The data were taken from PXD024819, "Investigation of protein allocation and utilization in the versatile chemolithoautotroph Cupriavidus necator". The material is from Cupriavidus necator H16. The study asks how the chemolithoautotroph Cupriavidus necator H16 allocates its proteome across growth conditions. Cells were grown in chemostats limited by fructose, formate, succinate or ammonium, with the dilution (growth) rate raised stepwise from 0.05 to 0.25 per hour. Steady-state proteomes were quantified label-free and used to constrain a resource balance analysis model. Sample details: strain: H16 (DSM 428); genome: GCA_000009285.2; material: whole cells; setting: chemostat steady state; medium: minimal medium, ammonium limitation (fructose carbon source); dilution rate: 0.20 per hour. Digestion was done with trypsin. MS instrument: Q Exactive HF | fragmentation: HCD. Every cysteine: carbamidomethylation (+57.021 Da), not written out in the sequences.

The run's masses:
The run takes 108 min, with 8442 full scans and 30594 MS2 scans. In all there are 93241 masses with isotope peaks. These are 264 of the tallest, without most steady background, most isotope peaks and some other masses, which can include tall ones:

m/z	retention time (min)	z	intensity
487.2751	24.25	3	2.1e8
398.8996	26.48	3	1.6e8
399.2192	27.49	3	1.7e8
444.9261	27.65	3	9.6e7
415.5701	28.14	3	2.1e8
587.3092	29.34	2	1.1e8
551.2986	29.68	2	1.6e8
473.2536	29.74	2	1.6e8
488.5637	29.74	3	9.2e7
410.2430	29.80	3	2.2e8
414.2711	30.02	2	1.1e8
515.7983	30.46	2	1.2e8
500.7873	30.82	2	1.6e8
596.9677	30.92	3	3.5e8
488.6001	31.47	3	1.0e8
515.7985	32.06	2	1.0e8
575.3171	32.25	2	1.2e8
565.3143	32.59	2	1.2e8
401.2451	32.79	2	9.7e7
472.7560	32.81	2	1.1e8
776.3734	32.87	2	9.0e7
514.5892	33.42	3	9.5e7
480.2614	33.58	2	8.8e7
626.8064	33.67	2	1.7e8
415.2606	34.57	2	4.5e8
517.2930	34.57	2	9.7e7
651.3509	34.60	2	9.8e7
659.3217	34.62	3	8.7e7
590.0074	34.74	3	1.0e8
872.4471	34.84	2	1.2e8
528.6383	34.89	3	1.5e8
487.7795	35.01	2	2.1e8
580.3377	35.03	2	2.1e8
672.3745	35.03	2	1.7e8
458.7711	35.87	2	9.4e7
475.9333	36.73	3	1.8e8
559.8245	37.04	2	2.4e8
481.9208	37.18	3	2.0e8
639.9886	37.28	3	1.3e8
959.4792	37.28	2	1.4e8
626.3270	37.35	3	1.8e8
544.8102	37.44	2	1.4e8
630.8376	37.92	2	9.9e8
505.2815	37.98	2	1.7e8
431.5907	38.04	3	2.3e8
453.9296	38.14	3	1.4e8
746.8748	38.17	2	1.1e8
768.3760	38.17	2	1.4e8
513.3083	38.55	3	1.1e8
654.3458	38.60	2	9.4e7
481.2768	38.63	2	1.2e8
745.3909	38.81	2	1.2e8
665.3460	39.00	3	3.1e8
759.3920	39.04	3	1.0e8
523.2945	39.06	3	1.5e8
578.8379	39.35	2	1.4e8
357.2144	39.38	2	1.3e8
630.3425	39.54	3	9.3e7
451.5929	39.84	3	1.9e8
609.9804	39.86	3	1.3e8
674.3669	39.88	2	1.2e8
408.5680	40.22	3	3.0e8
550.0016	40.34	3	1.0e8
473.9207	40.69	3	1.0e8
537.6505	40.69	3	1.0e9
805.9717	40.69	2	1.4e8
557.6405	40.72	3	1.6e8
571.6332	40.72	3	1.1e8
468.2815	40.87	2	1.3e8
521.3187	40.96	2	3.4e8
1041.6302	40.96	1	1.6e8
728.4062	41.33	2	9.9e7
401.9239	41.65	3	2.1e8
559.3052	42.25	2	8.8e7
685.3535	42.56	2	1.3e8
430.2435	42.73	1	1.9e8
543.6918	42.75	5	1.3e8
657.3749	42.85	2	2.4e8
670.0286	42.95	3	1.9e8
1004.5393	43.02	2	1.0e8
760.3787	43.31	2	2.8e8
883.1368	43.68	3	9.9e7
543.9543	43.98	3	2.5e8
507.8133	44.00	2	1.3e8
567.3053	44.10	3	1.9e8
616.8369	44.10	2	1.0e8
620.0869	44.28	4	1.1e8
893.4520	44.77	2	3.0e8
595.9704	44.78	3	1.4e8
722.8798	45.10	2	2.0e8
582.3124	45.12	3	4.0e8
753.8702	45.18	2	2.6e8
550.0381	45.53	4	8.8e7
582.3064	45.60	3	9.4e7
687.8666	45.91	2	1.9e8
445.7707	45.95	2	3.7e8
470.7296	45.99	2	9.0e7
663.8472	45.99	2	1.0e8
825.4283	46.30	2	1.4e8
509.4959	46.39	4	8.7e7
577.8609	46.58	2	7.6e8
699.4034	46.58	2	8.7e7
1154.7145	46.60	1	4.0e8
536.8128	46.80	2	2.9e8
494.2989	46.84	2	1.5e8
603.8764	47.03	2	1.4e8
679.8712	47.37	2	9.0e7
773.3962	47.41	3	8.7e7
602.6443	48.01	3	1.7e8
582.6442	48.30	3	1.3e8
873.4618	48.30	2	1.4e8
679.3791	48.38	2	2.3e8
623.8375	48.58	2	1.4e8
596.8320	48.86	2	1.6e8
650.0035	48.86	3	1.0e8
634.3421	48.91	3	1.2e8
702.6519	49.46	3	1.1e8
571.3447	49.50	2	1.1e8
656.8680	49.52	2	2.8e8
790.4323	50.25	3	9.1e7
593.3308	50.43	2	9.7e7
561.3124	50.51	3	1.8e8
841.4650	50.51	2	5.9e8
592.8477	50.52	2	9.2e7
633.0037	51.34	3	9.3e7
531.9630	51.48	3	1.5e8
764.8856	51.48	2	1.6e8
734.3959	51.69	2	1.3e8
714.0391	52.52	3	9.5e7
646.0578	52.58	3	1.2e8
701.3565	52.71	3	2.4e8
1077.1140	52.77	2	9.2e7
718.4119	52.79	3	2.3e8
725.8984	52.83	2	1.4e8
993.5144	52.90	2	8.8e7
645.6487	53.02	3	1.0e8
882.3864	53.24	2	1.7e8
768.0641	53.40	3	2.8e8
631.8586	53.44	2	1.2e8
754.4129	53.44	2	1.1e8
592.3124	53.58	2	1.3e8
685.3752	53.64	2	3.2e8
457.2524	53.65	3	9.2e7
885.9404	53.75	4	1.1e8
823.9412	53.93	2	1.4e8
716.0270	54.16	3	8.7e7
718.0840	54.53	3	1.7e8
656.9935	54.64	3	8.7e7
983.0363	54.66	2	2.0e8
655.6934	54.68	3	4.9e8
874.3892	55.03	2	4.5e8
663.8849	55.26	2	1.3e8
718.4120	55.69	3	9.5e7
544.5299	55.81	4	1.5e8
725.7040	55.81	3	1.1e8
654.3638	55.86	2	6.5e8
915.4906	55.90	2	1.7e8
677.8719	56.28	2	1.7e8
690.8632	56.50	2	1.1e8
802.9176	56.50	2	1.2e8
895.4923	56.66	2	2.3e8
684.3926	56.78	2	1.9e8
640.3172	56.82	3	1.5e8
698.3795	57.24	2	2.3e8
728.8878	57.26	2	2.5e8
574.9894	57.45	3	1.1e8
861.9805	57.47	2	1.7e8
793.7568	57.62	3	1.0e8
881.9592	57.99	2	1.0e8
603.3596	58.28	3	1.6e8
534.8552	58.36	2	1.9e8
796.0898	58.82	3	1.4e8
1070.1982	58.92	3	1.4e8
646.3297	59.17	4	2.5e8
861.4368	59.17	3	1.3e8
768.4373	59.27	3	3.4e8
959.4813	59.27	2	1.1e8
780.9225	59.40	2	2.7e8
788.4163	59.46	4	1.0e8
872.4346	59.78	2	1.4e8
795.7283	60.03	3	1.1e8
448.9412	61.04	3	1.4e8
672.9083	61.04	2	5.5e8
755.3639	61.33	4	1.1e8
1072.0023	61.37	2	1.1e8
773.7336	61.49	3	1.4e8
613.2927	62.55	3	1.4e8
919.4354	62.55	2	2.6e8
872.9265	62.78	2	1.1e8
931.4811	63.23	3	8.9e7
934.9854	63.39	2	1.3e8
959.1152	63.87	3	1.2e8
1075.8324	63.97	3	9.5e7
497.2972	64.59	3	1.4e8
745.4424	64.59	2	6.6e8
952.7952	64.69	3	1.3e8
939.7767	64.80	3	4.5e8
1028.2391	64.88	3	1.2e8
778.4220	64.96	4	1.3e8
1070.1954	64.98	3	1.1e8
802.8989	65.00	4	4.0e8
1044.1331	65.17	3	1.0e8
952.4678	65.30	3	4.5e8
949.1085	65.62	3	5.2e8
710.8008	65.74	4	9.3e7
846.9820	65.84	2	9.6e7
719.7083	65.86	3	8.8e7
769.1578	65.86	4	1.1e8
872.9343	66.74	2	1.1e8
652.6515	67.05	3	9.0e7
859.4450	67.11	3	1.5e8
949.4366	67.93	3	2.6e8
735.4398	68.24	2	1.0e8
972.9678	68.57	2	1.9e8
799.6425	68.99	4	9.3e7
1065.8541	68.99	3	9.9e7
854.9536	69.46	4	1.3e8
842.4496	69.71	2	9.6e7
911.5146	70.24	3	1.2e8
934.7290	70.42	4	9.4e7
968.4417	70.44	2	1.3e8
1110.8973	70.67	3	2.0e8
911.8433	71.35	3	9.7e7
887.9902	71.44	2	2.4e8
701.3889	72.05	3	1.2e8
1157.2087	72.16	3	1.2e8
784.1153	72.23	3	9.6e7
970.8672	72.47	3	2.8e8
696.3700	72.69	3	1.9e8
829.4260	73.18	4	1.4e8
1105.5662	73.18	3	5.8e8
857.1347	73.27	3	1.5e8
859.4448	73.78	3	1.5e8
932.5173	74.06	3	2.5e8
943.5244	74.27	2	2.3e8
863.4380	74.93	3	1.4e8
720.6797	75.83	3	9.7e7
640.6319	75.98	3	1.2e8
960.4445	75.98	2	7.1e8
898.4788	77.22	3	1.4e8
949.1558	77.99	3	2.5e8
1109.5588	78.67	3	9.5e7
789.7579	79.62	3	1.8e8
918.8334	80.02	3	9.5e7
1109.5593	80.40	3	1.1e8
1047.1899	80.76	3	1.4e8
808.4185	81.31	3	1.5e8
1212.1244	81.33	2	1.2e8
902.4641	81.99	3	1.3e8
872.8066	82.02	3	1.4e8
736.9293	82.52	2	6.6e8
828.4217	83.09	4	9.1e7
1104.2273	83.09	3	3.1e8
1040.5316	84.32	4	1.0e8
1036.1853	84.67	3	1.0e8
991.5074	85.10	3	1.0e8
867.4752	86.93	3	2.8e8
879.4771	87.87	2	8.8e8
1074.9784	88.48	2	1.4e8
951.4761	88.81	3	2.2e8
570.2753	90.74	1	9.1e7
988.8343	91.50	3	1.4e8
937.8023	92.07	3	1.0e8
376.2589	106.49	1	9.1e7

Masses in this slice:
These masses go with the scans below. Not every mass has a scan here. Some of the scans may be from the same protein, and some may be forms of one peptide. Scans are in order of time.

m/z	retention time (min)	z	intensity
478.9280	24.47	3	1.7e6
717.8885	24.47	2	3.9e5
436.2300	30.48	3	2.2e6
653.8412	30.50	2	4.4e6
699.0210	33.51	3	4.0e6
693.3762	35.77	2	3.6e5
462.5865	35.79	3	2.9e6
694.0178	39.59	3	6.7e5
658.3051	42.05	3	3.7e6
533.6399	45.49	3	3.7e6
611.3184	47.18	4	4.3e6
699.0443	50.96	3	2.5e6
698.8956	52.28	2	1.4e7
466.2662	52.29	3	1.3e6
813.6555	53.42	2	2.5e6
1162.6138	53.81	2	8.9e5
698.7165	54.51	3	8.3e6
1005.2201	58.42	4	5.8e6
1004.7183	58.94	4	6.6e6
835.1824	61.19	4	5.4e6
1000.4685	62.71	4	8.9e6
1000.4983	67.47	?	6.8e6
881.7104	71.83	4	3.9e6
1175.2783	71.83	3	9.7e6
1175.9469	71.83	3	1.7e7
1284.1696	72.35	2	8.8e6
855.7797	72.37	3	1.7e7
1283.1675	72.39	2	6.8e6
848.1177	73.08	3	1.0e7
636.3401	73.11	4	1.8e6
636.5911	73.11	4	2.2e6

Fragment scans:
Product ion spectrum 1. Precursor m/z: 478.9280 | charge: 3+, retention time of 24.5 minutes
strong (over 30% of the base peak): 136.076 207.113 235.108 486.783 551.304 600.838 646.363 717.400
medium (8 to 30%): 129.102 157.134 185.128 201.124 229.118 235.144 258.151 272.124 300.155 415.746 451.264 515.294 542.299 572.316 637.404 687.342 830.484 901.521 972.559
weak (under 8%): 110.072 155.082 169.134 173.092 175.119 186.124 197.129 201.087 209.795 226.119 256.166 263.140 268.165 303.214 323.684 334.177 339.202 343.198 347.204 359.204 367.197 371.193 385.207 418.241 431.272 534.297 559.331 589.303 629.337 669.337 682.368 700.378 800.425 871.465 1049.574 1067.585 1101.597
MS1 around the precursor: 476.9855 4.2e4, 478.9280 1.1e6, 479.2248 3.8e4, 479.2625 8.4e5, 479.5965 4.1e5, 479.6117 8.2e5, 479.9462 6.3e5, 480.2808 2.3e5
Peaks accounted for: 129.10 y1-18, 136.08 immonium Y, 173.09 internal EA-28, 201.09 internal EA, 201.12 internal VE-28, 207.11 a2, 229.12 internal VE, 235.11 b2, 235.14 internal YV-28, 256.17 internal AAL, 263.14 internal YV, 272.12 internal EAA, 300.16 internal VEA, 303.21 y2, 323.68 y5^2, 334.18 b3, 343.20 internal ALAS, 359.20 y6^2, 371.19 internal VEAA, 385.21 internal EAAL, 415.75 y7^2, 431.27 y3, 451.26 y8^2, 486.78 y9^2, 542.30 y4-17, 551.30 y10^2, 559.33 y4, 600.84 y11^2, 629.34 y5-17, 646.36 y5, 682.37 y12^2, 717.40 y6, 830.48 y7, 901.52 y8, 972.56 y9, 1101.60 y10
Peptide: AYVEAALASQQRK (confidence 99%)
Protein: CTP synthase (pyrG, Q0KCE5)
Probable second peptide in the scan: IAGKPVAIDGPATAR (3+), giving 175.12 y1, 185.13 b2, 347.20 y3, 418.24 y4, 515.29 y5, 572.32 y6, 637.40 b7, 687.34 y7, 800.43 y8, 871.47 y9, 1067.59 y11

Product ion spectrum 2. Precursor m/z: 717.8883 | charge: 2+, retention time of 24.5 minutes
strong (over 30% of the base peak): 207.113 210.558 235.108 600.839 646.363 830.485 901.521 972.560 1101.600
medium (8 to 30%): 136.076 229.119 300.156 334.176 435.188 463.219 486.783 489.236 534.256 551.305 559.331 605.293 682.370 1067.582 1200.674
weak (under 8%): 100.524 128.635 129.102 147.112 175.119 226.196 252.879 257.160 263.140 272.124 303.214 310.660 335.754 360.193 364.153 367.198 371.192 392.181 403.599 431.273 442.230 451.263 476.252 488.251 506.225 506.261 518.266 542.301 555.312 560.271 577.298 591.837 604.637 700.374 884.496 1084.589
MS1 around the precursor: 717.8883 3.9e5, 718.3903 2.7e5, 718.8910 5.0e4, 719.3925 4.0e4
The same neutral mass as scan 1, in a different charge state and at about the same time. The peaks in common include that scan's y8, y8^2, y9, y9^2, y10, y10^2, y11^2 and y12^2.
Peaks accounted for: 129.10 y1-18, 136.08 immonium Y, 147.11 y1, 207.11 a2, 229.12 internal VE, 235.11 b2, 263.14 internal YV, 272.12 internal EAA, 300.16 internal VEA, 303.21 y2, 334.18 b3, 371.19 internal VEAA, 392.18 internal YVE, 431.27 y3, 451.26 y8^2, 463.22 b4, 486.78 y9^2, 506.26 a5, 534.26 b5, 542.30 y4-17, 551.31 y10^2, 559.33 y4, 577.30 a6, 591.84 y11-18^2, 600.84 y11^2, 605.29 b6, 646.36 y5, 682.37 y12^2, 830.49 y7, 884.50 y8-17, 901.52 y8, 972.56 y9, 1101.60 y10, 1200.67 y11
Peptide: AYVEAALASQQRK (confidence 99%)
Protein: CTP synthase (pyrG, Q0KCE5)

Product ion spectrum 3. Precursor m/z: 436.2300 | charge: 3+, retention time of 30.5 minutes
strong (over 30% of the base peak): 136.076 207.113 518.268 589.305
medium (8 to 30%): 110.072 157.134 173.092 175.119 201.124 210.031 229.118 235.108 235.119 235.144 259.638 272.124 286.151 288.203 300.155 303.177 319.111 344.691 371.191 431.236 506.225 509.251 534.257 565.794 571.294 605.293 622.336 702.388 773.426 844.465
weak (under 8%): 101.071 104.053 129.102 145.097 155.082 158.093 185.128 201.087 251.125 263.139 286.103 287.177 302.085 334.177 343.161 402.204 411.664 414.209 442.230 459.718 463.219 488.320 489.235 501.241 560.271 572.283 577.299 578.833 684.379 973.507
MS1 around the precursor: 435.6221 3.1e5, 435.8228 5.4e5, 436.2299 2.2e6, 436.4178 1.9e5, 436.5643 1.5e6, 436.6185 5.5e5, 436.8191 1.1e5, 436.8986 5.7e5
Against scan 2, this peptide measures about 128.09 Da lighter. Recurring here: that scan's b2, b3, b4, b5 and b6. Shifted by that mass: scan 2's y2 to 175.12 (y1 here), y3 to 303.18 (y2 here), y4 to 431.24 (y3 here), y5 to 518.27 (y4 here), y7 to 702.39 (y6 here).
Peaks accounted for: 101.07 immonium Q, 136.08 immonium Y, 157.13 internal AL-28, 158.09 y1-17, 173.09 internal EA-28, 175.12 y1, 185.13 internal AL, 201.09 internal EA, 201.12 internal VE-28, 207.11 a2, 229.12 internal VE, 235.11 b2, 235.14 internal YV-28, 251.13 y4-17^2, 259.64 y4^2, 263.14 internal YV, 272.12 internal EAA, 286.15 y2-17, 300.16 internal VEA, 303.18 y2, 334.18 b3, 371.19 internal VEAA, 414.21 y3-17, 431.24 y3, 463.22 b4, 501.24 y4-17, 518.27 y4, 534.26 b5, 571.29 y5-18, 572.28 y5-17, 577.30 a6, 589.31 y5, 605.29 b6, 684.38 y6-18, 702.39 y6, 773.43 y7, 844.47 y8, 973.51 y9
Peptide: AYVEAALASQQR (confidence 99%)
Protein: CTP synthase (pyrG, Q0KCE5)

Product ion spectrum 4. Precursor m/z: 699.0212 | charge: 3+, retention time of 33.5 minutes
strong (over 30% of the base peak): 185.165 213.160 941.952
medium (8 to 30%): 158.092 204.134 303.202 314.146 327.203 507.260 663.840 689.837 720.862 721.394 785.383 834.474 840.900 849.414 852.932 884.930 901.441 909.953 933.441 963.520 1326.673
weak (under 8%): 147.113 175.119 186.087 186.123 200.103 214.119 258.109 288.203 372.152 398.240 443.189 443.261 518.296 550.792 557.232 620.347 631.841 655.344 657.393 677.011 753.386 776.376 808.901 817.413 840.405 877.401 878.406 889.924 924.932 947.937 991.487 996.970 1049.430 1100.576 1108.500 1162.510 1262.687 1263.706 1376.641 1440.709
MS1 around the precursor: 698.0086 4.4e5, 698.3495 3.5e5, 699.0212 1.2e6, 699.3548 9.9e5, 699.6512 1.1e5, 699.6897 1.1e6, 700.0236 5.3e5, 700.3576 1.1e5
Peaks accounted for: 147.11 y1, 158.09 internal NA-28, 185.17 a2, 186.09 internal NA, 186.12 y2-18, 200.10 internal AQ, 204.13 y2, 213.16 b2, 214.12 internal VN, 258.11 internal QE, 303.20 y3, 314.15 internal NAQ, 327.20 b3, 372.15 internal QEN, 398.24 b4, 443.19 internal NAQE, 443.26 y5-64, 507.26 y5, 550.79 y10^2, 620.35 y6, 631.84 y12-64^2, 655.34 b6, 657.39 y7-64, 663.84 y12^2, 720.86 y13^2, 721.39 y7, 753.39 y14-64^2, 776.38 y14-18^2, 785.38 y14^2, 817.41 y15-64^2, 834.47 y8, 840.41 y15-18^2, 840.90 y15-17^2, 849.41 y15^2, 852.93 y16-64^2, 884.93 y16^2, 909.95 y17-64^2, 933.44 y17-17^2, 941.95 y17^2, 963.52 y9, 991.49 y18^2, 1100.58 y10, 1326.67 y12, 1440.71 y13
Peptide: LVNAQENPEHEITIGM[+15.9949]VGK (confidence 99%)
Protein: CTP synthase (pyrG, Q0KCE5)

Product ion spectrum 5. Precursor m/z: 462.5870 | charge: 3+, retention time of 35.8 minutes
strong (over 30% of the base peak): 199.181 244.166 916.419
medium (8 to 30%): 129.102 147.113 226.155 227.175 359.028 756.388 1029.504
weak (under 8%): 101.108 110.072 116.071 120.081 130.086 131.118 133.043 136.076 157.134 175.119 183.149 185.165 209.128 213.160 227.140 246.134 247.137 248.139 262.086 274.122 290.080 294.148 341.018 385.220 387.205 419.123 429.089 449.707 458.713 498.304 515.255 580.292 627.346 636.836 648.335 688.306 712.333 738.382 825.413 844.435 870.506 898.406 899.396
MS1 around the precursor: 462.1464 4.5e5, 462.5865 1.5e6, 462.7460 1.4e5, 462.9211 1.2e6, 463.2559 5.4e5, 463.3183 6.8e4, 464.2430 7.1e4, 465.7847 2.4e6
Peaks accounted for: 101.11 immonium K, 129.10 y1-18, 130.09 y1-17, 133.04 immonium C(cam), 147.11 y1, 199.18 a2, 226.16 y2-18, 227.14 y2-17, 227.18 b2, 244.17 y2, 262.09 internal CE-28, 274.12 internal IC, 290.08 internal CE, 385.22 internal RLD, 387.21 b3, 419.12 internal CEE, 498.30 internal LRLD, 580.29 y9^2, 636.84 y10^2, 870.51 y7
Peptide: LICEELRLDPK (confidence 99%)
Protein: CTP synthase (pyrG, Q0KCE5)

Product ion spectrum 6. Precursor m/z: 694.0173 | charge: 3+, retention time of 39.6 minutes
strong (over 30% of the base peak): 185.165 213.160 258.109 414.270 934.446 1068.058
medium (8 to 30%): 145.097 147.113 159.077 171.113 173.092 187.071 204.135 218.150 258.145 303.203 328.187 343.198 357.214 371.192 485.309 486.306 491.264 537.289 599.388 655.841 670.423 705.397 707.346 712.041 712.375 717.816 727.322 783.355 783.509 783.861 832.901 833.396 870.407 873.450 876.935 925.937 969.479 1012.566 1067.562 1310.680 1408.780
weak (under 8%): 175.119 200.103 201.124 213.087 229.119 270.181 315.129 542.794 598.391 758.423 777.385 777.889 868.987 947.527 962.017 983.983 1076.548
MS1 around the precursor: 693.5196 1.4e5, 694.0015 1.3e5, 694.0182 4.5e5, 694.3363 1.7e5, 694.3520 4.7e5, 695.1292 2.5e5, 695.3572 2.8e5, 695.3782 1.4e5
Against scan 4, the neutral mass is about 15.01 Da lighter. Shared peaks include that scan's b2, y1, y2 and y3. Shifted by that mass, divided by the ion's charge: that scan's y17^2 to 934.45, y18^2 to 983.98.
Peaks accounted for: 147.11 y1, 159.08 internal N[+0.9840]A-28, 171.11 internal IG, 185.17 a2, 187.07 internal N[+0.9840]A, 200.10 internal AQ, 204.14 y2, 213.16 b2, 258.11 internal QE, 303.20 y3, 315.13 internal N[+0.9840]AQ, 328.19 b3, 491.26 y5, 542.79 y10^2, 655.84 y12^2, 705.40 y7, 777.39 y14^2, 777.89 y14^2 isotope, 832.90 y15-17^2, 833.40 y15-17^2 isotope, 876.94 y16^2, 925.94 y17-17^2, 934.45 y17^2, 947.53 y9, 983.98 y18^2, 1067.56 y10-17, 1310.68 y12
Peptide: LVN[+0.9840]AQENPEHEITIGMVGK (confidence 99%)
Protein: CTP synthase (pyrG, Q0KCE5)

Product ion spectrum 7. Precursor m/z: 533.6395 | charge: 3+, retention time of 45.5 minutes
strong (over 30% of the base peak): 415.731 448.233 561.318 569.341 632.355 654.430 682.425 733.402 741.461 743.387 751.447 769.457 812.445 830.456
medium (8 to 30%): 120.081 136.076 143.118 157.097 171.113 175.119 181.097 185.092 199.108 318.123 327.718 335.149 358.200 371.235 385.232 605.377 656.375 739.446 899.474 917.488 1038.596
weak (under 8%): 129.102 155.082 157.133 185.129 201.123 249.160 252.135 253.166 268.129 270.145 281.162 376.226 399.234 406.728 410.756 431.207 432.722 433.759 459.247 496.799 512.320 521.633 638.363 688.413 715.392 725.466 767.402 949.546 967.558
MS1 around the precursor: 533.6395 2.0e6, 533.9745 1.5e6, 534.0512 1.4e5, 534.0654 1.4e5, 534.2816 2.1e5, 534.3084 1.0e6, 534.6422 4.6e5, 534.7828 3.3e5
Peaks accounted for: 143.12 internal IG-28, 157.10 internal SP-28, 157.13 internal AL-28, 171.11 internal IG, 175.12 y1, 181.10 internal PT-18, 185.09 internal SP, 185.13 internal AL, 199.11 internal PT, 201.12 internal IS, 252.14 internal PTA-18, 253.17 b2-17, 270.15 internal PTA, 281.16 y4^2, 318.12 y2-17, 335.15 y2, 358.20 y6-18^2, 376.23 b7-18^2, 385.23 b7^2, 399.23 b3, 406.73 y7-18^2, 415.73 y7^2, 431.21 y3-17, 433.76 b8^2, 448.23 y3, 459.25 y8^2, 512.32 b4, 561.32 y4, 569.34 b5, 632.36 y5, 654.43 a6, 682.43 b6, 715.39 y6-18, 733.40 y6, 741.46 a7, 751.45 b7-18, 769.46 b7, 812.45 y7-18, 830.46 y7, 899.47 y8-18, 917.49 y8, 949.55 b9-18, 967.56 b9, 1038.60 b10
Peptide: LREIGISPTALLCR (confidence 99%)
Protein: CTP synthase (pyrG, Q0KCE5)

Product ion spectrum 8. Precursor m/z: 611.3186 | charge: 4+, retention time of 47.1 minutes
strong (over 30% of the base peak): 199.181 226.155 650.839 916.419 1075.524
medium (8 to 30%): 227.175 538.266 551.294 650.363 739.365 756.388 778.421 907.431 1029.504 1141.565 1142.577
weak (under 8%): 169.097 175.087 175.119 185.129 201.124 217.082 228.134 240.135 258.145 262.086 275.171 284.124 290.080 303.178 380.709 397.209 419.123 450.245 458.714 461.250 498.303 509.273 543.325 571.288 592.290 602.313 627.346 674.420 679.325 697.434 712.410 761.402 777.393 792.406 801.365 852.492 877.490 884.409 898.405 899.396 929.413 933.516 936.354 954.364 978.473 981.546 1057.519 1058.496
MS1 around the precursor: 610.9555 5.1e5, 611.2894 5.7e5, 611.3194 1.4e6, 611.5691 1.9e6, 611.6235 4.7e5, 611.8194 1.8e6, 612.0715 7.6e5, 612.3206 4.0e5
Peaks accounted for: 169.10 internal PA, 199.18 a2, 201.12 internal LS, 226.16 internal PK, 227.18 b2, 258.15 y2-17, 262.09 internal CE-28, 275.17 y2, 284.12 internal PAD, 290.08 internal CE, 397.21 internal PADL, 419.12 internal CEE, 461.25 y3, 498.30 internal LRLD, 509.27 internal PKPAD, 538.27 y9^2, 592.29 y4, 602.31 y10^2, 650.84 y11^2, 679.33 y5, 739.37 y18^3, 756.39 y13-17^2, 792.41 y6, 907.43 y7, 978.47 y8, 1057.52 y9-18, 1058.50 y9-17, 1075.52 y9, 1142.58 b9
Peptide: LICEELRLDPKPADLSMWQK (confidence 99%)
Protein: CTP synthase (pyrG, Q0KCE5)

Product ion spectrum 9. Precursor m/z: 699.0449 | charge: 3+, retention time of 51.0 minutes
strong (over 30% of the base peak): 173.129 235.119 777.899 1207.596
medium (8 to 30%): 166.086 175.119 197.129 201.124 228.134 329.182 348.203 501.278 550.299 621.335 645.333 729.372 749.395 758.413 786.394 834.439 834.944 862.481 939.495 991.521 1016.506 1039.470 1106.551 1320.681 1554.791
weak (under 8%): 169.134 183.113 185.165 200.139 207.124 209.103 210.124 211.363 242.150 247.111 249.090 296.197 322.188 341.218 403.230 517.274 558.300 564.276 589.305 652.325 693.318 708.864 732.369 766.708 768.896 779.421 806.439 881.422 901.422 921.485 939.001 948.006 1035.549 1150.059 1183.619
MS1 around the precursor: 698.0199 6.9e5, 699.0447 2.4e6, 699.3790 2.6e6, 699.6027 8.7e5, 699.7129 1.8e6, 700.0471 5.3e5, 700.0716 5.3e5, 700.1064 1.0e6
Peaks accounted for: 173.13 a2, 175.12 y1, 183.11 b2-18, 200.14 internal VQ-28, 201.12 b2, 207.12 internal PH-28, 228.13 internal VQ, 235.12 internal PH, 242.15 internal IQ, 329.18 b3, 341.22 internal QVI, 348.20 internal IPH, 403.23 y3, 550.30 y4, 564.28 internal PHITN[+0.9840], 621.34 y5, 652.33 y11-17^2, 693.32 internal PHITN[+0.9840]E, 729.37 y12^2, 732.37 y6-17, 749.40 y6, 758.41 b7-17, 768.90 y13-18^2, 777.90 y13^2, 834.44 y14^2, 834.94 y14^2 isotope, 862.48 y7, 939.00 y16-18^2, 939.50 y16-17^2, 948.01 y16^2, 991.52 y8, 1106.55 y9, 1207.60 y10, 1320.68 y11, 1554.79 y13
Peptide: TVQVIPHITN[+0.9840]EIQAFVER (confidence 99%)
Protein: CTP synthase (pyrG, Q0KCE5)

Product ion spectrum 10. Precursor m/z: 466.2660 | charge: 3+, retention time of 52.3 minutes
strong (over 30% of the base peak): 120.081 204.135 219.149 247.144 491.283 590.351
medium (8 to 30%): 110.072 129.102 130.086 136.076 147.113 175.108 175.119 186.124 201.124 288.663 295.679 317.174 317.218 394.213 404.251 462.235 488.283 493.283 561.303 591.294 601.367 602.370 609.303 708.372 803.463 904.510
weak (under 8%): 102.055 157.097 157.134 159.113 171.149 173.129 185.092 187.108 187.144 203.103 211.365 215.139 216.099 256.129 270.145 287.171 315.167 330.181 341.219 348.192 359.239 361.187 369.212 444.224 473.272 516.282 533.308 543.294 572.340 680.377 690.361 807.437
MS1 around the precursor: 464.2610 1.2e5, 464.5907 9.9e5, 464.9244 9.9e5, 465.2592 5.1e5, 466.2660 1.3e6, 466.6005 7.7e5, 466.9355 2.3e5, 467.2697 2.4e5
Peaks accounted for: 120.08 immonium F, 129.10 y1-18, 130.09 y1-17, 147.11 y1, 157.10 internal GV, 159.11 y3^2, 173.13 internal VT-28, 186.12 y2-18, 187.11 y2-17, 201.12 internal VT, 204.14 y2, 216.10 internal TGG, 219.15 a2, 247.14 b2, 295.68 y6^2, 315.17 internal VTGG, 317.22 y3, 330.18 internal FVT-18, 348.19 internal FVT, 394.21 b3, 404.25 y4, 473.27 y5-18, 491.28 y5, 493.28 b4, 572.34 y6-18, 590.35 y6, 680.38 a7, 690.36 b7-18, 708.37 b7, 803.46 y9, 807.44 b8, 904.51 y10
Peptide: FVFVTGGVVSSLGK (confidence 99%)
Protein: CTP synthase (pyrG, Q0KCE5)

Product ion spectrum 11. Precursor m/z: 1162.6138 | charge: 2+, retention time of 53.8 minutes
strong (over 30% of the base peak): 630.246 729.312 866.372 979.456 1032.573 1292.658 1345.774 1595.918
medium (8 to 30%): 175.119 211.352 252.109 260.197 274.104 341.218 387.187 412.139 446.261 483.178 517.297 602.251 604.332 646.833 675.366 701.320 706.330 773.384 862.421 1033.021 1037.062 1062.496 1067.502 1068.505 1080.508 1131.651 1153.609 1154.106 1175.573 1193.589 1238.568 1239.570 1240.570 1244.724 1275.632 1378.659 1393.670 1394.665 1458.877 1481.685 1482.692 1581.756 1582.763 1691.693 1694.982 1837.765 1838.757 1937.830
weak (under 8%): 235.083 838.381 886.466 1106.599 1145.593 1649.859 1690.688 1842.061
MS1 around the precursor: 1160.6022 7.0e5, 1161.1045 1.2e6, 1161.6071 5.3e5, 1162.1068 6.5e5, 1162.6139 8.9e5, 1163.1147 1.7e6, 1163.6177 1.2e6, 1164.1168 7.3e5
Peaks accounted for: 235.08 b2-17, 252.11 b2, 260.20 y2, 412.14 b3, 446.26 y4, 483.18 b4, 517.30 y5, 602.25 a5, 604.33 y6, 630.25 b5, 646.83 b11^2, 675.37 y7, 701.32 a6, 729.31 b6, 838.38 a7, 866.37 b7, 979.46 b8, 1032.57 y10, 1033.02 b19^2, 1037.06 y19^2, 1062.50 b9-18, 1080.51 b9, 1131.65 y11, 1153.61 parent-18^2, 1154.11 parent-17^2, 1175.57 b10-18, 1193.59 b10, 1244.72 y12, 1275.63 b11-17, 1292.66 b11, 1345.77 y13, 1595.92 y15, 1649.86 b14, 1694.98 y16, 1842.06 y17
Peptide: NHCAFVHLTLVPFIASAGELK (confidence 99%)
Protein: CTP synthase (pyrG, Q0KCE5)

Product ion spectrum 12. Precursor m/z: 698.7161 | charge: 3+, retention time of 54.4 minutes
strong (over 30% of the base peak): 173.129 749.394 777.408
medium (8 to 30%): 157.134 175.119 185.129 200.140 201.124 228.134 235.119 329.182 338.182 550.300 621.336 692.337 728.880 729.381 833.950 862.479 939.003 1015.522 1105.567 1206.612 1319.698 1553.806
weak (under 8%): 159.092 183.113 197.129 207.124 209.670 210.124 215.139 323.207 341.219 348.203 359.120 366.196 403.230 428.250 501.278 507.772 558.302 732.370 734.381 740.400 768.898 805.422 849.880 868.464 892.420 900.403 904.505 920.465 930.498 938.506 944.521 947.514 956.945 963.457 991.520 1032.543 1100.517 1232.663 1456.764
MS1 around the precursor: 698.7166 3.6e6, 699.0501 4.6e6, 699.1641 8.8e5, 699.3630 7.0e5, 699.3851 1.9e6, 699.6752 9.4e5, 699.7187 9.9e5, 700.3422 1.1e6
Compared with scan 9, the neutral mass is about 0.99 Da lighter. Recurring here: that scan's b3, y1, y3, y4, y5, y6, y7 and y8. Shifted by that mass, divided by the ion's charge: that scan's y9 to 1105.57, y10 to 1206.61, y11 to 1319.70, y12^2 to 728.88, y13 to 1553.81.
Peaks accounted for: 173.13 a2, 175.12 y1, 183.11 b2-18, 197.13 internal IT-18, 200.14 internal VQ-28, 201.12 b2, 207.12 internal PH-28, 215.14 internal IT, 228.13 internal VQ, 235.12 internal PH, 329.18 b3, 341.22 internal QVI, 348.20 internal IPH, 366.20 y6-18^2, 403.23 y3, 428.25 b4, 550.30 y4, 621.34 y5, 692.34 internal PHITNE, 728.88 y12^2, 729.38 y12^2 isotope, 732.37 y6-17, 749.39 y6, 768.90 y13-17^2, 777.41 y13^2, 833.95 y14^2, 862.48 y7, 938.51 y16-18^2, 939.00 y16-17^2, 947.51 y16^2, 991.52 y8, 1105.57 y9, 1206.61 y10, 1232.66 b11, 1319.70 y11, 1456.76 y12, 1553.81 y13
Peptide: TVQVIPHITNEIQAFVER (confidence 99%)
Protein: CTP synthase (pyrG, Q0KCE5)

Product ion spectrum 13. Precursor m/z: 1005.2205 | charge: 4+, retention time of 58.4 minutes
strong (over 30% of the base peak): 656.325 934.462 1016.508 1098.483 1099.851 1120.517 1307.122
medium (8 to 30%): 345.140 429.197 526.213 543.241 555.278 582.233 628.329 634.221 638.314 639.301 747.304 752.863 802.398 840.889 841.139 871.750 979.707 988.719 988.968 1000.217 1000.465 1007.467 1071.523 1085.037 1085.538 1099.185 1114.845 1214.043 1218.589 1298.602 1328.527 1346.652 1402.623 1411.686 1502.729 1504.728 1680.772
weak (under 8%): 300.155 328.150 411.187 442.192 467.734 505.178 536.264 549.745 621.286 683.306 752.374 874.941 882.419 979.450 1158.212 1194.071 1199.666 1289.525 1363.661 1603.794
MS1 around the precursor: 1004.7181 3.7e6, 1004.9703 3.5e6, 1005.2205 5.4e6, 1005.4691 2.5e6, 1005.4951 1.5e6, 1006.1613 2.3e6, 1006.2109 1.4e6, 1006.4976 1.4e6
Peaks accounted for: 300.16 b3, 328.15 internal PTE, 345.14 internal TEN, 411.19 b4-18, 429.20 b4, 442.19 internal PTEN, 467.73 y8^2, 505.18 internal PEMM[+15.9949], 526.21 b5-17, 536.26 y9^2, 543.24 b5, 555.28 internal PTENL, 582.23 internal PESMH, 628.33 a6, 634.22 internal PEMM[+15.9949]E, 638.31 b6-18, 639.30 b6-17, 656.33 b6, 747.30 internal PEMM[+15.9949]EL, 871.75 y22^3, 874.94 y15^2, 882.42 b8, 934.46 y8, 1000.22 parent-17^4, 1000.47 parent-17^4 isotope, 1016.51 y17^2, 1071.52 y9, 1085.04 y18^2, 1085.54 y18^2 isotope, 1120.52 y28^3, 1158.21 y29^3, 1194.07 y20^2, 1218.59 y10, 1298.60 y22-17^2, 1307.12 y22^2, 1346.65 y11, 1363.66 y23^2, 1402.62 b12, 1502.73 y13
Peptide: TPTENLPEMM[+15.9949]ELPESMHPWFVGVQFHPEFTSTPR isolated at M+3 (confidence 50%); TPTENLPEM[+15.9949]MELPESMHPWFVGVQFHPEFTSTPR isolated at M+3 (confidence 35%)
The fragments leave the site open.
Protein: CTP synthase (pyrG, Q0KCE5)

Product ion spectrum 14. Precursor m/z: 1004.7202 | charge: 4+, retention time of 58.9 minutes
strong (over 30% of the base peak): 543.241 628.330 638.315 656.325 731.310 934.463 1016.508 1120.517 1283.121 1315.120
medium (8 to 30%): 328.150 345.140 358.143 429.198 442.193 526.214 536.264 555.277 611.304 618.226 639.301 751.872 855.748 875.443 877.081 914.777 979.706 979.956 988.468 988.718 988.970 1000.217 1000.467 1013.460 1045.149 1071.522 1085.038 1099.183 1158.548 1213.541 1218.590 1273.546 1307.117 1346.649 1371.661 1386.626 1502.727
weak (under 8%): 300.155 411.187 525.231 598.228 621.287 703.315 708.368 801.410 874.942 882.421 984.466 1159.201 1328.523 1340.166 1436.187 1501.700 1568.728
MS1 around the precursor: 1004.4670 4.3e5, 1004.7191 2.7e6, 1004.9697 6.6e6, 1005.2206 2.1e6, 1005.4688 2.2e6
Peaks accounted for: 300.16 b3, 328.15 internal PTE, 345.14 internal TEN, 358.14 internal PEM, 411.19 b4-18, 429.20 b4, 442.19 internal PTEN, 525.23 b5-18, 526.21 b5-17, 536.26 y9^2, 543.24 b5, 555.28 internal PTENL, 598.23 internal PESM[+15.9949]H, 618.23 internal PEMME, 628.33 a6, 638.32 b6-18, 639.30 b6-17, 656.33 b6, 708.37 y6, 731.31 internal PEMMEL, 751.87 y13^2, 801.41 y14^2, 874.94 y15^2, 875.44 y15^2 isotope, 877.08 y22^3, 882.42 b8, 914.78 y23^3, 934.46 y8, 988.47 parent-64^4, 988.72 parent-64^4 isotope, 988.97 parent-64^4 2nd isotope, 1000.22 parent-17^4, 1000.47 parent-17^4 isotope, 1013.46 b9, 1016.51 y17^2, 1045.15 y26^3, 1071.52 y9, 1085.04 y18^2, 1120.52 y28^3, 1158.55 y19^2, 1218.59 y10, 1273.55 b11, 1283.12 y22-64^2, 1315.12 y22^2, 1346.65 y11, 1371.66 y23^2, 1386.63 b12, 1436.19 y24^2, 1501.70 y25^2, 1502.73 y13
Peptide: TPTENLPEMMELPESM[+15.9949]HPWFVGVQFHPEFTSTPR isolated at M+1 (confidence 99%)
Protein: CTP synthase (pyrG, Q0KCE5)

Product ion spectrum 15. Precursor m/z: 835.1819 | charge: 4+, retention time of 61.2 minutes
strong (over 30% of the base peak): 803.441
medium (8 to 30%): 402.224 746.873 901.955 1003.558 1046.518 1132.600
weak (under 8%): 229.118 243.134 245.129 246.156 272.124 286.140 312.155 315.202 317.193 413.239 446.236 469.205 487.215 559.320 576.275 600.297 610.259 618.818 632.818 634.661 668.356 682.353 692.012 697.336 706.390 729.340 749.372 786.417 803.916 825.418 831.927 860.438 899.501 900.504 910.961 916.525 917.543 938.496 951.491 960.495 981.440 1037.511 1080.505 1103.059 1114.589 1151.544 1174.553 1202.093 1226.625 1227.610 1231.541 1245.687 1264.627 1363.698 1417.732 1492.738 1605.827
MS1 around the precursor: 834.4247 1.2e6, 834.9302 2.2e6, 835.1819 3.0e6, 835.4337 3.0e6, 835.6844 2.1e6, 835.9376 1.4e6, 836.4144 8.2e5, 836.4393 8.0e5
Peaks accounted for: 229.12 internal VE, 243.13 internal EI, 245.13 internal PF, 246.16 y2, 272.12 internal VGD, 286.14 internal ADV, 317.19 y3, 402.22 y7^2, 413.24 internal ALVE, 446.24 y4, 559.32 y5, 576.28 b13^2, 610.26 b7, 632.82 b14^2, 682.35 b15^2, 706.39 y6, 746.87 b16^2, 786.42 y7-17, 803.44 y7, 831.93 b18^2, 860.44 b19^2, 899.50 y8-17, 900.50 y8-17 isotope, 901.96 b20-18^2, 910.96 b20^2, 916.53 y8, 951.49 b21-18^2, 960.50 b21^2, 981.44 b11, 1003.56 y9, 1037.51 b23-18^2, 1046.52 b23^2, 1080.51 b12, 1103.06 b24^2, 1114.59 y10-18, 1132.60 y10, 1151.54 b13, 1202.09 b26-18^2, 1245.69 y11, 1264.63 b14, 1363.70 b15, 1417.73 y13, 1492.74 b16, 1605.83 b17
Peptide: GAAASHDGKADVALVEIGGTVGDIESLPFLEAAR isolated at M+1 (confidence 99%)
Protein: CTP synthase (pyrG, Q0KCE5)

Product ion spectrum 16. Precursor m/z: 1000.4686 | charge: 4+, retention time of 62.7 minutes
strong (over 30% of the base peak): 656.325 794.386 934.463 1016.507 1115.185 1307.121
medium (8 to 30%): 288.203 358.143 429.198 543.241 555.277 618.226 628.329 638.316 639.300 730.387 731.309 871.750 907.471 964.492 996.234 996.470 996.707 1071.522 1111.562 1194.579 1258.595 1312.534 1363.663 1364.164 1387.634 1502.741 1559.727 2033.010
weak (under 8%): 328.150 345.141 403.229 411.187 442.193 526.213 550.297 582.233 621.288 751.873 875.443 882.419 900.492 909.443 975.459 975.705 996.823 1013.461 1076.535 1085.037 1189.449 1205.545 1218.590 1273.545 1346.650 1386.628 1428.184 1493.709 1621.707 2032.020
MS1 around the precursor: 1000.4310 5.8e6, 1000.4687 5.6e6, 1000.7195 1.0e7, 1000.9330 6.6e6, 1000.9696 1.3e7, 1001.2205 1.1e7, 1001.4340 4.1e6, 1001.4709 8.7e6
Peaks accounted for: 328.15 internal PTE, 345.14 internal TEN, 358.14 internal PEM, 411.19 b4-18, 429.20 b4, 442.19 internal PTEN, 526.21 b5-17, 543.24 b5, 555.28 internal PTENL, 582.23 internal PESMH, 618.23 internal PEMME, 628.33 a6, 638.32 b6-18, 639.30 b6-17, 656.33 b6, 731.31 internal PEMMEL, 751.87 y13^2, 871.75 y22^3, 882.42 b8, 909.44 y23^3, 934.46 y8, 1013.46 b9, 1016.51 y17^2, 1071.52 y9, 1085.04 y18^2, 1115.19 y28^3, 1218.59 y10, 1258.60 y21^2, 1273.55 b11, 1307.12 y22^2, 1346.65 y11, 1363.66 y23^2, 1364.16 y23^2 isotope, 1386.63 b12, 1387.63 b12 isotope, 1428.18 y24^2, 1493.71 y25^2, 1502.74 y13, 2032.02 y17, 2033.01 y17 isotope
Peptide: TPTENLPEMMELPESMHPWFVGVQFHPEFTSTPR (confidence 90%)
Protein: CTP synthase (pyrG, Q0KCE5)

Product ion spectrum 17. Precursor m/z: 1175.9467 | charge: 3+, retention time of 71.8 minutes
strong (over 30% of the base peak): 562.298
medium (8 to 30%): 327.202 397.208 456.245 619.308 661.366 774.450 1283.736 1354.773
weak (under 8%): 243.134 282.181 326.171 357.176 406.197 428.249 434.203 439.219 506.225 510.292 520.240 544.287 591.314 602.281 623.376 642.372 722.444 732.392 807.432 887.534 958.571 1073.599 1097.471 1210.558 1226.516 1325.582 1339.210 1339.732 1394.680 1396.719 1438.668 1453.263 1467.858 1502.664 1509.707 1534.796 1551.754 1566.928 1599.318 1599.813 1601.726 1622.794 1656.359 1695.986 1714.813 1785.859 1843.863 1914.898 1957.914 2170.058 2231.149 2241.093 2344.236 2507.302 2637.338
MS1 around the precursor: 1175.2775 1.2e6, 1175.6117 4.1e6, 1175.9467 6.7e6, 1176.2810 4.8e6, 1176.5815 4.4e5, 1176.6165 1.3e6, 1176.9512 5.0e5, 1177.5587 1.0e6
Peaks accounted for: 243.13 internal IE, 282.18 internal LAP, 326.17 internal PLD, 327.20 b3, 357.18 internal NIE, 397.21 internal APLD, 406.20 internal IEY, 428.25 a4, 439.22 b4-17, 456.25 b4, 510.29 internal PLDAI, 520.24 internal NIEY, 562.30 y6, 591.31 a5, 602.28 b5-17, 619.31 b5, 623.38 internal PLDAIL, 642.37 y13^2, 661.37 y7, 732.39 b6, 774.45 y8, 887.53 y9, 958.57 y10, 1073.60 y11, 1283.74 y13, 1339.21 y26^2, 1354.77 y14, 1396.72 y27^2, 1453.26 y28^2, 1467.86 y15, 1534.80 y29^2, 1566.93 y16, 1599.32 y30^2, 1599.81 y30^2 isotope, 1957.91 b17, 2170.06 b19, 2241.09 b20
Peptide: VNIEYIDSEELESGHLEVLAPLDAILVPGGFGK isolated at M+2 (confidence 99%)
Protein: CTP synthase (pyrG, Q0KCE5)

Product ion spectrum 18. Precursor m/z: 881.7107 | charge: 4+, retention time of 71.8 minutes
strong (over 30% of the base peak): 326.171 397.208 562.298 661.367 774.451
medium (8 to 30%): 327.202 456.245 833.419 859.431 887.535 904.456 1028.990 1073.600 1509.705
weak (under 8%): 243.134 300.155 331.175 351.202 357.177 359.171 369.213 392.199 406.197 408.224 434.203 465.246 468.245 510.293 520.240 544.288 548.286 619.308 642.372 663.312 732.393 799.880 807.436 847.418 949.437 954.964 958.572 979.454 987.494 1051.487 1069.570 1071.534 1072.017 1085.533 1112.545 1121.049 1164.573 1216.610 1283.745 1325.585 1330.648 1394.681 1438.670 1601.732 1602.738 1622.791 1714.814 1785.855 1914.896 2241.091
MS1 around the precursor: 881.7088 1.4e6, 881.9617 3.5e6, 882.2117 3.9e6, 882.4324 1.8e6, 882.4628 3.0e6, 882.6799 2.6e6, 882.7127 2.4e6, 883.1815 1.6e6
Peaks accounted for: 243.13 internal IE, 300.16 internal LDA, 326.17 internal PLD, 327.20 b3, 351.20 y3, 357.18 internal NIE, 359.17 internal PGGF, 397.21 internal APLD, 406.20 internal IEY, 408.22 y4, 456.25 b4, 465.25 y5, 510.29 internal PLDAI, 520.24 internal NIEY, 562.30 y6, 619.31 b5, 642.37 y13^2, 661.37 y7, 732.39 b6, 774.45 y8, 847.42 b7, 887.54 y9, 958.57 y10, 979.45 b17^2, 1028.99 b18^2, 1073.60 y11, 1085.53 b19^2, 1112.55 b20-17^2, 1121.05 b20^2, 1283.75 y13, 2241.09 b20
Peptide: VNIEYIDSEELESGHLEVLAPLDAILVPGGFGK (confidence 99%)
Protein: CTP synthase (pyrG, Q0KCE5)

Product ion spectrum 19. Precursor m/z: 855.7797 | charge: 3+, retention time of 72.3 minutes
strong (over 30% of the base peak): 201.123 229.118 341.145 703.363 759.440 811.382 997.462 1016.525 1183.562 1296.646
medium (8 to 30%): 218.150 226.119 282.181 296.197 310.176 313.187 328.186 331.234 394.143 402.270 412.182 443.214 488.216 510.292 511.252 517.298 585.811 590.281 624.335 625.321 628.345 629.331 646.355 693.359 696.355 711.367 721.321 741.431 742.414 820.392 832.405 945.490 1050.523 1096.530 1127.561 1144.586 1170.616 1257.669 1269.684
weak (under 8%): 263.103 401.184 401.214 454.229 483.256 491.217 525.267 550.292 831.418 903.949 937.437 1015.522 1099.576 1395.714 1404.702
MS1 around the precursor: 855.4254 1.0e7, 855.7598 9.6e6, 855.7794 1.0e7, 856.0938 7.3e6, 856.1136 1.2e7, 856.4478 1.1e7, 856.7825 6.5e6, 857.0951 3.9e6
Peaks accounted for: 201.12 b2, 226.12 internal PQ, 296.20 b3-18, 310.18 y2, 341.15 internal PQD, 401.18 internal VWD, 412.18 internal PQDA, 454.23 internal IPQD, 488.22 internal SVWD, 510.29 y4, 511.25 internal PQDAV, 624.34 internal PQDAVI, 625.32 y5, 628.35 b6-18, 629.33 b6-17, 646.36 b6, 696.36 y6, 741.43 b7-18, 742.41 b7-17, 759.44 b7, 811.38 y7, 903.95 y16^2, 997.46 y8, 1096.53 y9, 1099.58 b10, 1170.62 b11, 1183.56 y10, 1269.68 b12, 1296.65 y11, 1395.71 y12
Peptide: ISLFANIPQDAVISVWDADSIYK (confidence 99%)
Protein: CTP synthase (pyrG, Q0KCE5)
Probable second peptide in the scan: DLVDFM[+15.9949]VSGPVMIQALEGENAIAK (3+), giving 218.15 y2, 229.12 b2, 328.19 b3, 331.23 y3, 402.27 y4, 443.21 b4, 590.28 b5, 831.42 y8

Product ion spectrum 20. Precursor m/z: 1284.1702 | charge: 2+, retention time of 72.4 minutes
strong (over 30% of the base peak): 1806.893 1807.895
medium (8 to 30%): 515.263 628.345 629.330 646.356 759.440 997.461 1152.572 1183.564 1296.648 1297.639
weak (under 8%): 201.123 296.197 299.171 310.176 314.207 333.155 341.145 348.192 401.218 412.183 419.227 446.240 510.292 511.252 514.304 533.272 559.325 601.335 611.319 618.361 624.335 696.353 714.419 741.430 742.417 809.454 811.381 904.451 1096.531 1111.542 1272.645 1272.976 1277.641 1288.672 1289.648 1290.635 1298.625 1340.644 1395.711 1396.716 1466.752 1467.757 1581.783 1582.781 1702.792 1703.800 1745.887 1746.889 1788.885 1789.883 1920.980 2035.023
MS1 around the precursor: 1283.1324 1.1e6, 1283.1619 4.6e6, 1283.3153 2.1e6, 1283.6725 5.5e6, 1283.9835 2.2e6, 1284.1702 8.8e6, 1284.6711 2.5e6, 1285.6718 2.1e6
Peaks accounted for: 201.12 b2, 296.20 b3-18, 299.17 internal ANI, 310.18 y2, 314.21 b3, 333.16 internal FAN, 341.15 internal PQD, 348.19 internal SLF, 412.18 internal PQDA, 419.23 internal SLFA, 446.24 internal LFAN, 510.29 y4, 511.25 internal PQDAV, 514.30 b5-18, 618.36 a6, 624.34 internal PQDAVI, 628.35 b6-18, 629.33 b6-17, 646.36 b6, 696.35 y6, 741.43 b7-18, 742.42 b7-17, 759.44 b7, 811.38 y7, 997.46 y8, 1096.53 y9, 1183.56 y10, 1296.65 y11, 1395.71 y12, 1396.72 y12 isotope, 1466.75 y13, 1467.76 y13 isotope, 1581.78 y14, 1582.78 y14 isotope, 1788.89 y16-18, 1789.88 y16-18 isotope, 1806.89 y16, 1807.90 y16 isotope
Peptide: ISLFANIPQDAVISVWDADSIYK isolated at M+2 (confidence 99%)
Protein: CTP synthase (pyrG, Q0KCE5)

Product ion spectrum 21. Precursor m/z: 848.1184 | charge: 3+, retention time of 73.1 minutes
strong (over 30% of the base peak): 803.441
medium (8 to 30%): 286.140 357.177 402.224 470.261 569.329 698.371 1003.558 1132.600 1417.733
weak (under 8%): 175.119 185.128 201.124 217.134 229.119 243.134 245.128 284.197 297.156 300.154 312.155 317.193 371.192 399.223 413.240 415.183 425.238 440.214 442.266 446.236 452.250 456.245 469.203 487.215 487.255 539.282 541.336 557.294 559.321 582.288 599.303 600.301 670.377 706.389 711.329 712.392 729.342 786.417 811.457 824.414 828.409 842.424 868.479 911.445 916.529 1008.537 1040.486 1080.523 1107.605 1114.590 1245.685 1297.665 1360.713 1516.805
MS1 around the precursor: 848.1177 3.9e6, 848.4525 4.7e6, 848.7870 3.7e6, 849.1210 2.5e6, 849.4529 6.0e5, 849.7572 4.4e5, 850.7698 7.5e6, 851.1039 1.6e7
Peaks accounted for: 175.12 y1, 185.13 internal AL, 201.12 internal TV, 217.13 internal PF-28, 229.12 internal VE, 243.13 internal EI, 245.13 internal PF, 284.20 internal VAL, 286.14 b3, 300.15 internal EIG, 317.19 y3, 357.18 b4, 399.22 internal DVAL, 402.22 y7^2, 413.24 internal ALVE, 415.18 internal GDIE, 442.27 a5, 446.24 y4, 452.25 b5-18, 470.26 b5, 487.26 internal PFLE, 541.34 a6, 559.32 y5, 569.33 b6, 670.38 a7, 698.37 b7, 706.39 y6, 786.42 y7-17, 803.44 y7, 811.46 b8, 868.48 b9, 916.53 y8, 1003.56 y9, 1008.54 b11-18, 1107.61 b12-18, 1114.59 y10-18, 1132.60 y10, 1245.69 y11, 1297.67 b14, 1360.71 y12, 1417.73 y13, 1516.81 y14
Peptide: ADVALVEIGGTVGDIESLPFLEAAR (confidence 99%)
Protein: CTP synthase (pyrG, Q0KCE5)

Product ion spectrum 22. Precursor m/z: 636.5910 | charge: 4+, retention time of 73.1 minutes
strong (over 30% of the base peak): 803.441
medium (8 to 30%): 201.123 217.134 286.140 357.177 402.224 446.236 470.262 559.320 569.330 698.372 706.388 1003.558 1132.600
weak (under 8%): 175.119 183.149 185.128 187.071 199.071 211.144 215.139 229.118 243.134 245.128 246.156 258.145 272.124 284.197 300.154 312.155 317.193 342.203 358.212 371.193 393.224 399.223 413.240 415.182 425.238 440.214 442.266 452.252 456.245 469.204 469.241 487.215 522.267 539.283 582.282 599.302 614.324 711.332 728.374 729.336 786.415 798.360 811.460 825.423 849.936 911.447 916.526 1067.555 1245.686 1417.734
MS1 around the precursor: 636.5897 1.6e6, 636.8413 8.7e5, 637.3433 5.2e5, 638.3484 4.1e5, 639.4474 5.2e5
Peaks accounted for: 175.12 y1, 183.15 internal LP-28, 185.13 internal AL, 187.07 b2, 201.12 internal TV, 211.14 internal LP, 215.14 internal EI-28, 217.13 internal PF-28, 229.12 internal VE, 243.13 internal EI, 245.13 internal PF, 246.16 y2, 258.15 a3, 272.12 internal VGD, 284.20 internal VAL, 286.14 b3, 300.15 internal EIG, 317.19 y3, 342.20 internal LVE, 357.18 b4, 358.21 internal LPF, 399.22 internal DVAL, 402.22 y7^2, 413.24 internal ALVE, 415.18 internal GDIE, 442.27 a5, 446.24 y4, 452.25 b5-18, 470.26 b5, 559.32 y5, 569.33 b6, 698.37 b7, 706.39 y6, 786.42 y7-17, 803.44 y7, 811.46 b8, 916.53 y8, 1003.56 y9, 1132.60 y10, 1245.69 y11, 1417.73 y13
Peptide: ADVALVEIGGTVGDIESLPFLEAAR isolated at M+1 (confidence 99%)
Protein: CTP synthase (pyrG, Q0KCE5)

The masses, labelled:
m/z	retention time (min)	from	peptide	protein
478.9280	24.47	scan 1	AYVEAALASQQRK	pyrG
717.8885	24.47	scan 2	AYVEAALASQQRK	pyrG
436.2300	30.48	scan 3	AYVEAALASQQR	pyrG
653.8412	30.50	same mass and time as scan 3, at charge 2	AYVEAALASQQR	pyrG
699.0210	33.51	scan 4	LVNAQENPEHEITIGM[+15.9949]VGK	pyrG
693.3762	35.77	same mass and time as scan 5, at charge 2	LICEELRLDPK	pyrG
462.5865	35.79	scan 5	LICEELRLDPK	pyrG
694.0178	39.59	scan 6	LVN[+0.9840]AQENPEHEITIGMVGK	pyrG
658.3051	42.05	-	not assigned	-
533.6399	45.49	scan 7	LREIGISPTALLCR	pyrG
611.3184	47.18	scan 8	LICEELRLDPKPADLSMWQK	pyrG
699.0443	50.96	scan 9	TVQVIPHITN[+0.9840]EIQAFVER	pyrG
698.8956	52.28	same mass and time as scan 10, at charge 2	FVFVTGGVVSSLGK	pyrG
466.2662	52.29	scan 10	FVFVTGGVVSSLGK	pyrG
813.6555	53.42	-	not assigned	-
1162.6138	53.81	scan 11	NHCAFVHLTLVPFIASAGELK	pyrG
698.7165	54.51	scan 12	TVQVIPHITNEIQAFVER	pyrG
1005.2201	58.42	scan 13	TPTENLPEMM[+15.9949]ELPESMHPWFVGVQFHPEFTSTPR isolated at M+3 (site uncertain)	pyrG
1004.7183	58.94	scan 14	TPTENLPEMMELPESM[+15.9949]HPWFVGVQFHPEFTSTPR isolated at M+1	pyrG
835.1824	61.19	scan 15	GAAASHDGKADVALVEIGGTVGDIESLPFLEAAR isolated at M+1	pyrG
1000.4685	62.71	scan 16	TPTENLPEMMELPESMHPWFVGVQFHPEFTSTPR	pyrG
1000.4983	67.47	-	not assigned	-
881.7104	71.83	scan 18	VNIEYIDSEELESGHLEVLAPLDAILVPGGFGK	pyrG
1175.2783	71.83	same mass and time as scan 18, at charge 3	VNIEYIDSEELESGHLEVLAPLDAILVPGGFGK	pyrG
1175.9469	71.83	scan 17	VNIEYIDSEELESGHLEVLAPLDAILVPGGFGK isolated at M+2	pyrG
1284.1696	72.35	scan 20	ISLFANIPQDAVISVWDADSIYK isolated at M+2	pyrG
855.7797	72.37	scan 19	ISLFANIPQDAVISVWDADSIYK	pyrG
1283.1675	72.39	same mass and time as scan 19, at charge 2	ISLFANIPQDAVISVWDADSIYK	pyrG
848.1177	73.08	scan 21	ADVALVEIGGTVGDIESLPFLEAAR	pyrG
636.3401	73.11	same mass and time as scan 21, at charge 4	ADVALVEIGGTVGDIESLPFLEAAR	pyrG
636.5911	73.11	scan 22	ADVALVEIGGTVGDIESLPFLEAAR isolated at M+1	pyrG

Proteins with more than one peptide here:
- Scans 1, 2, 3, 4, 5, 6, 7, 8, 9, 10, 11, 12, 13, 14, 15, 16, 17, 18, 19, 20, 21 and 22: 14 peptides of CTP synthase (pyrG, Q0KCE5). These scans cover residues 4-17, 111-162, 171-191, 202-215, 228-250, 263-301, 327-359, 495-528 and 536-548 of its 550 residues.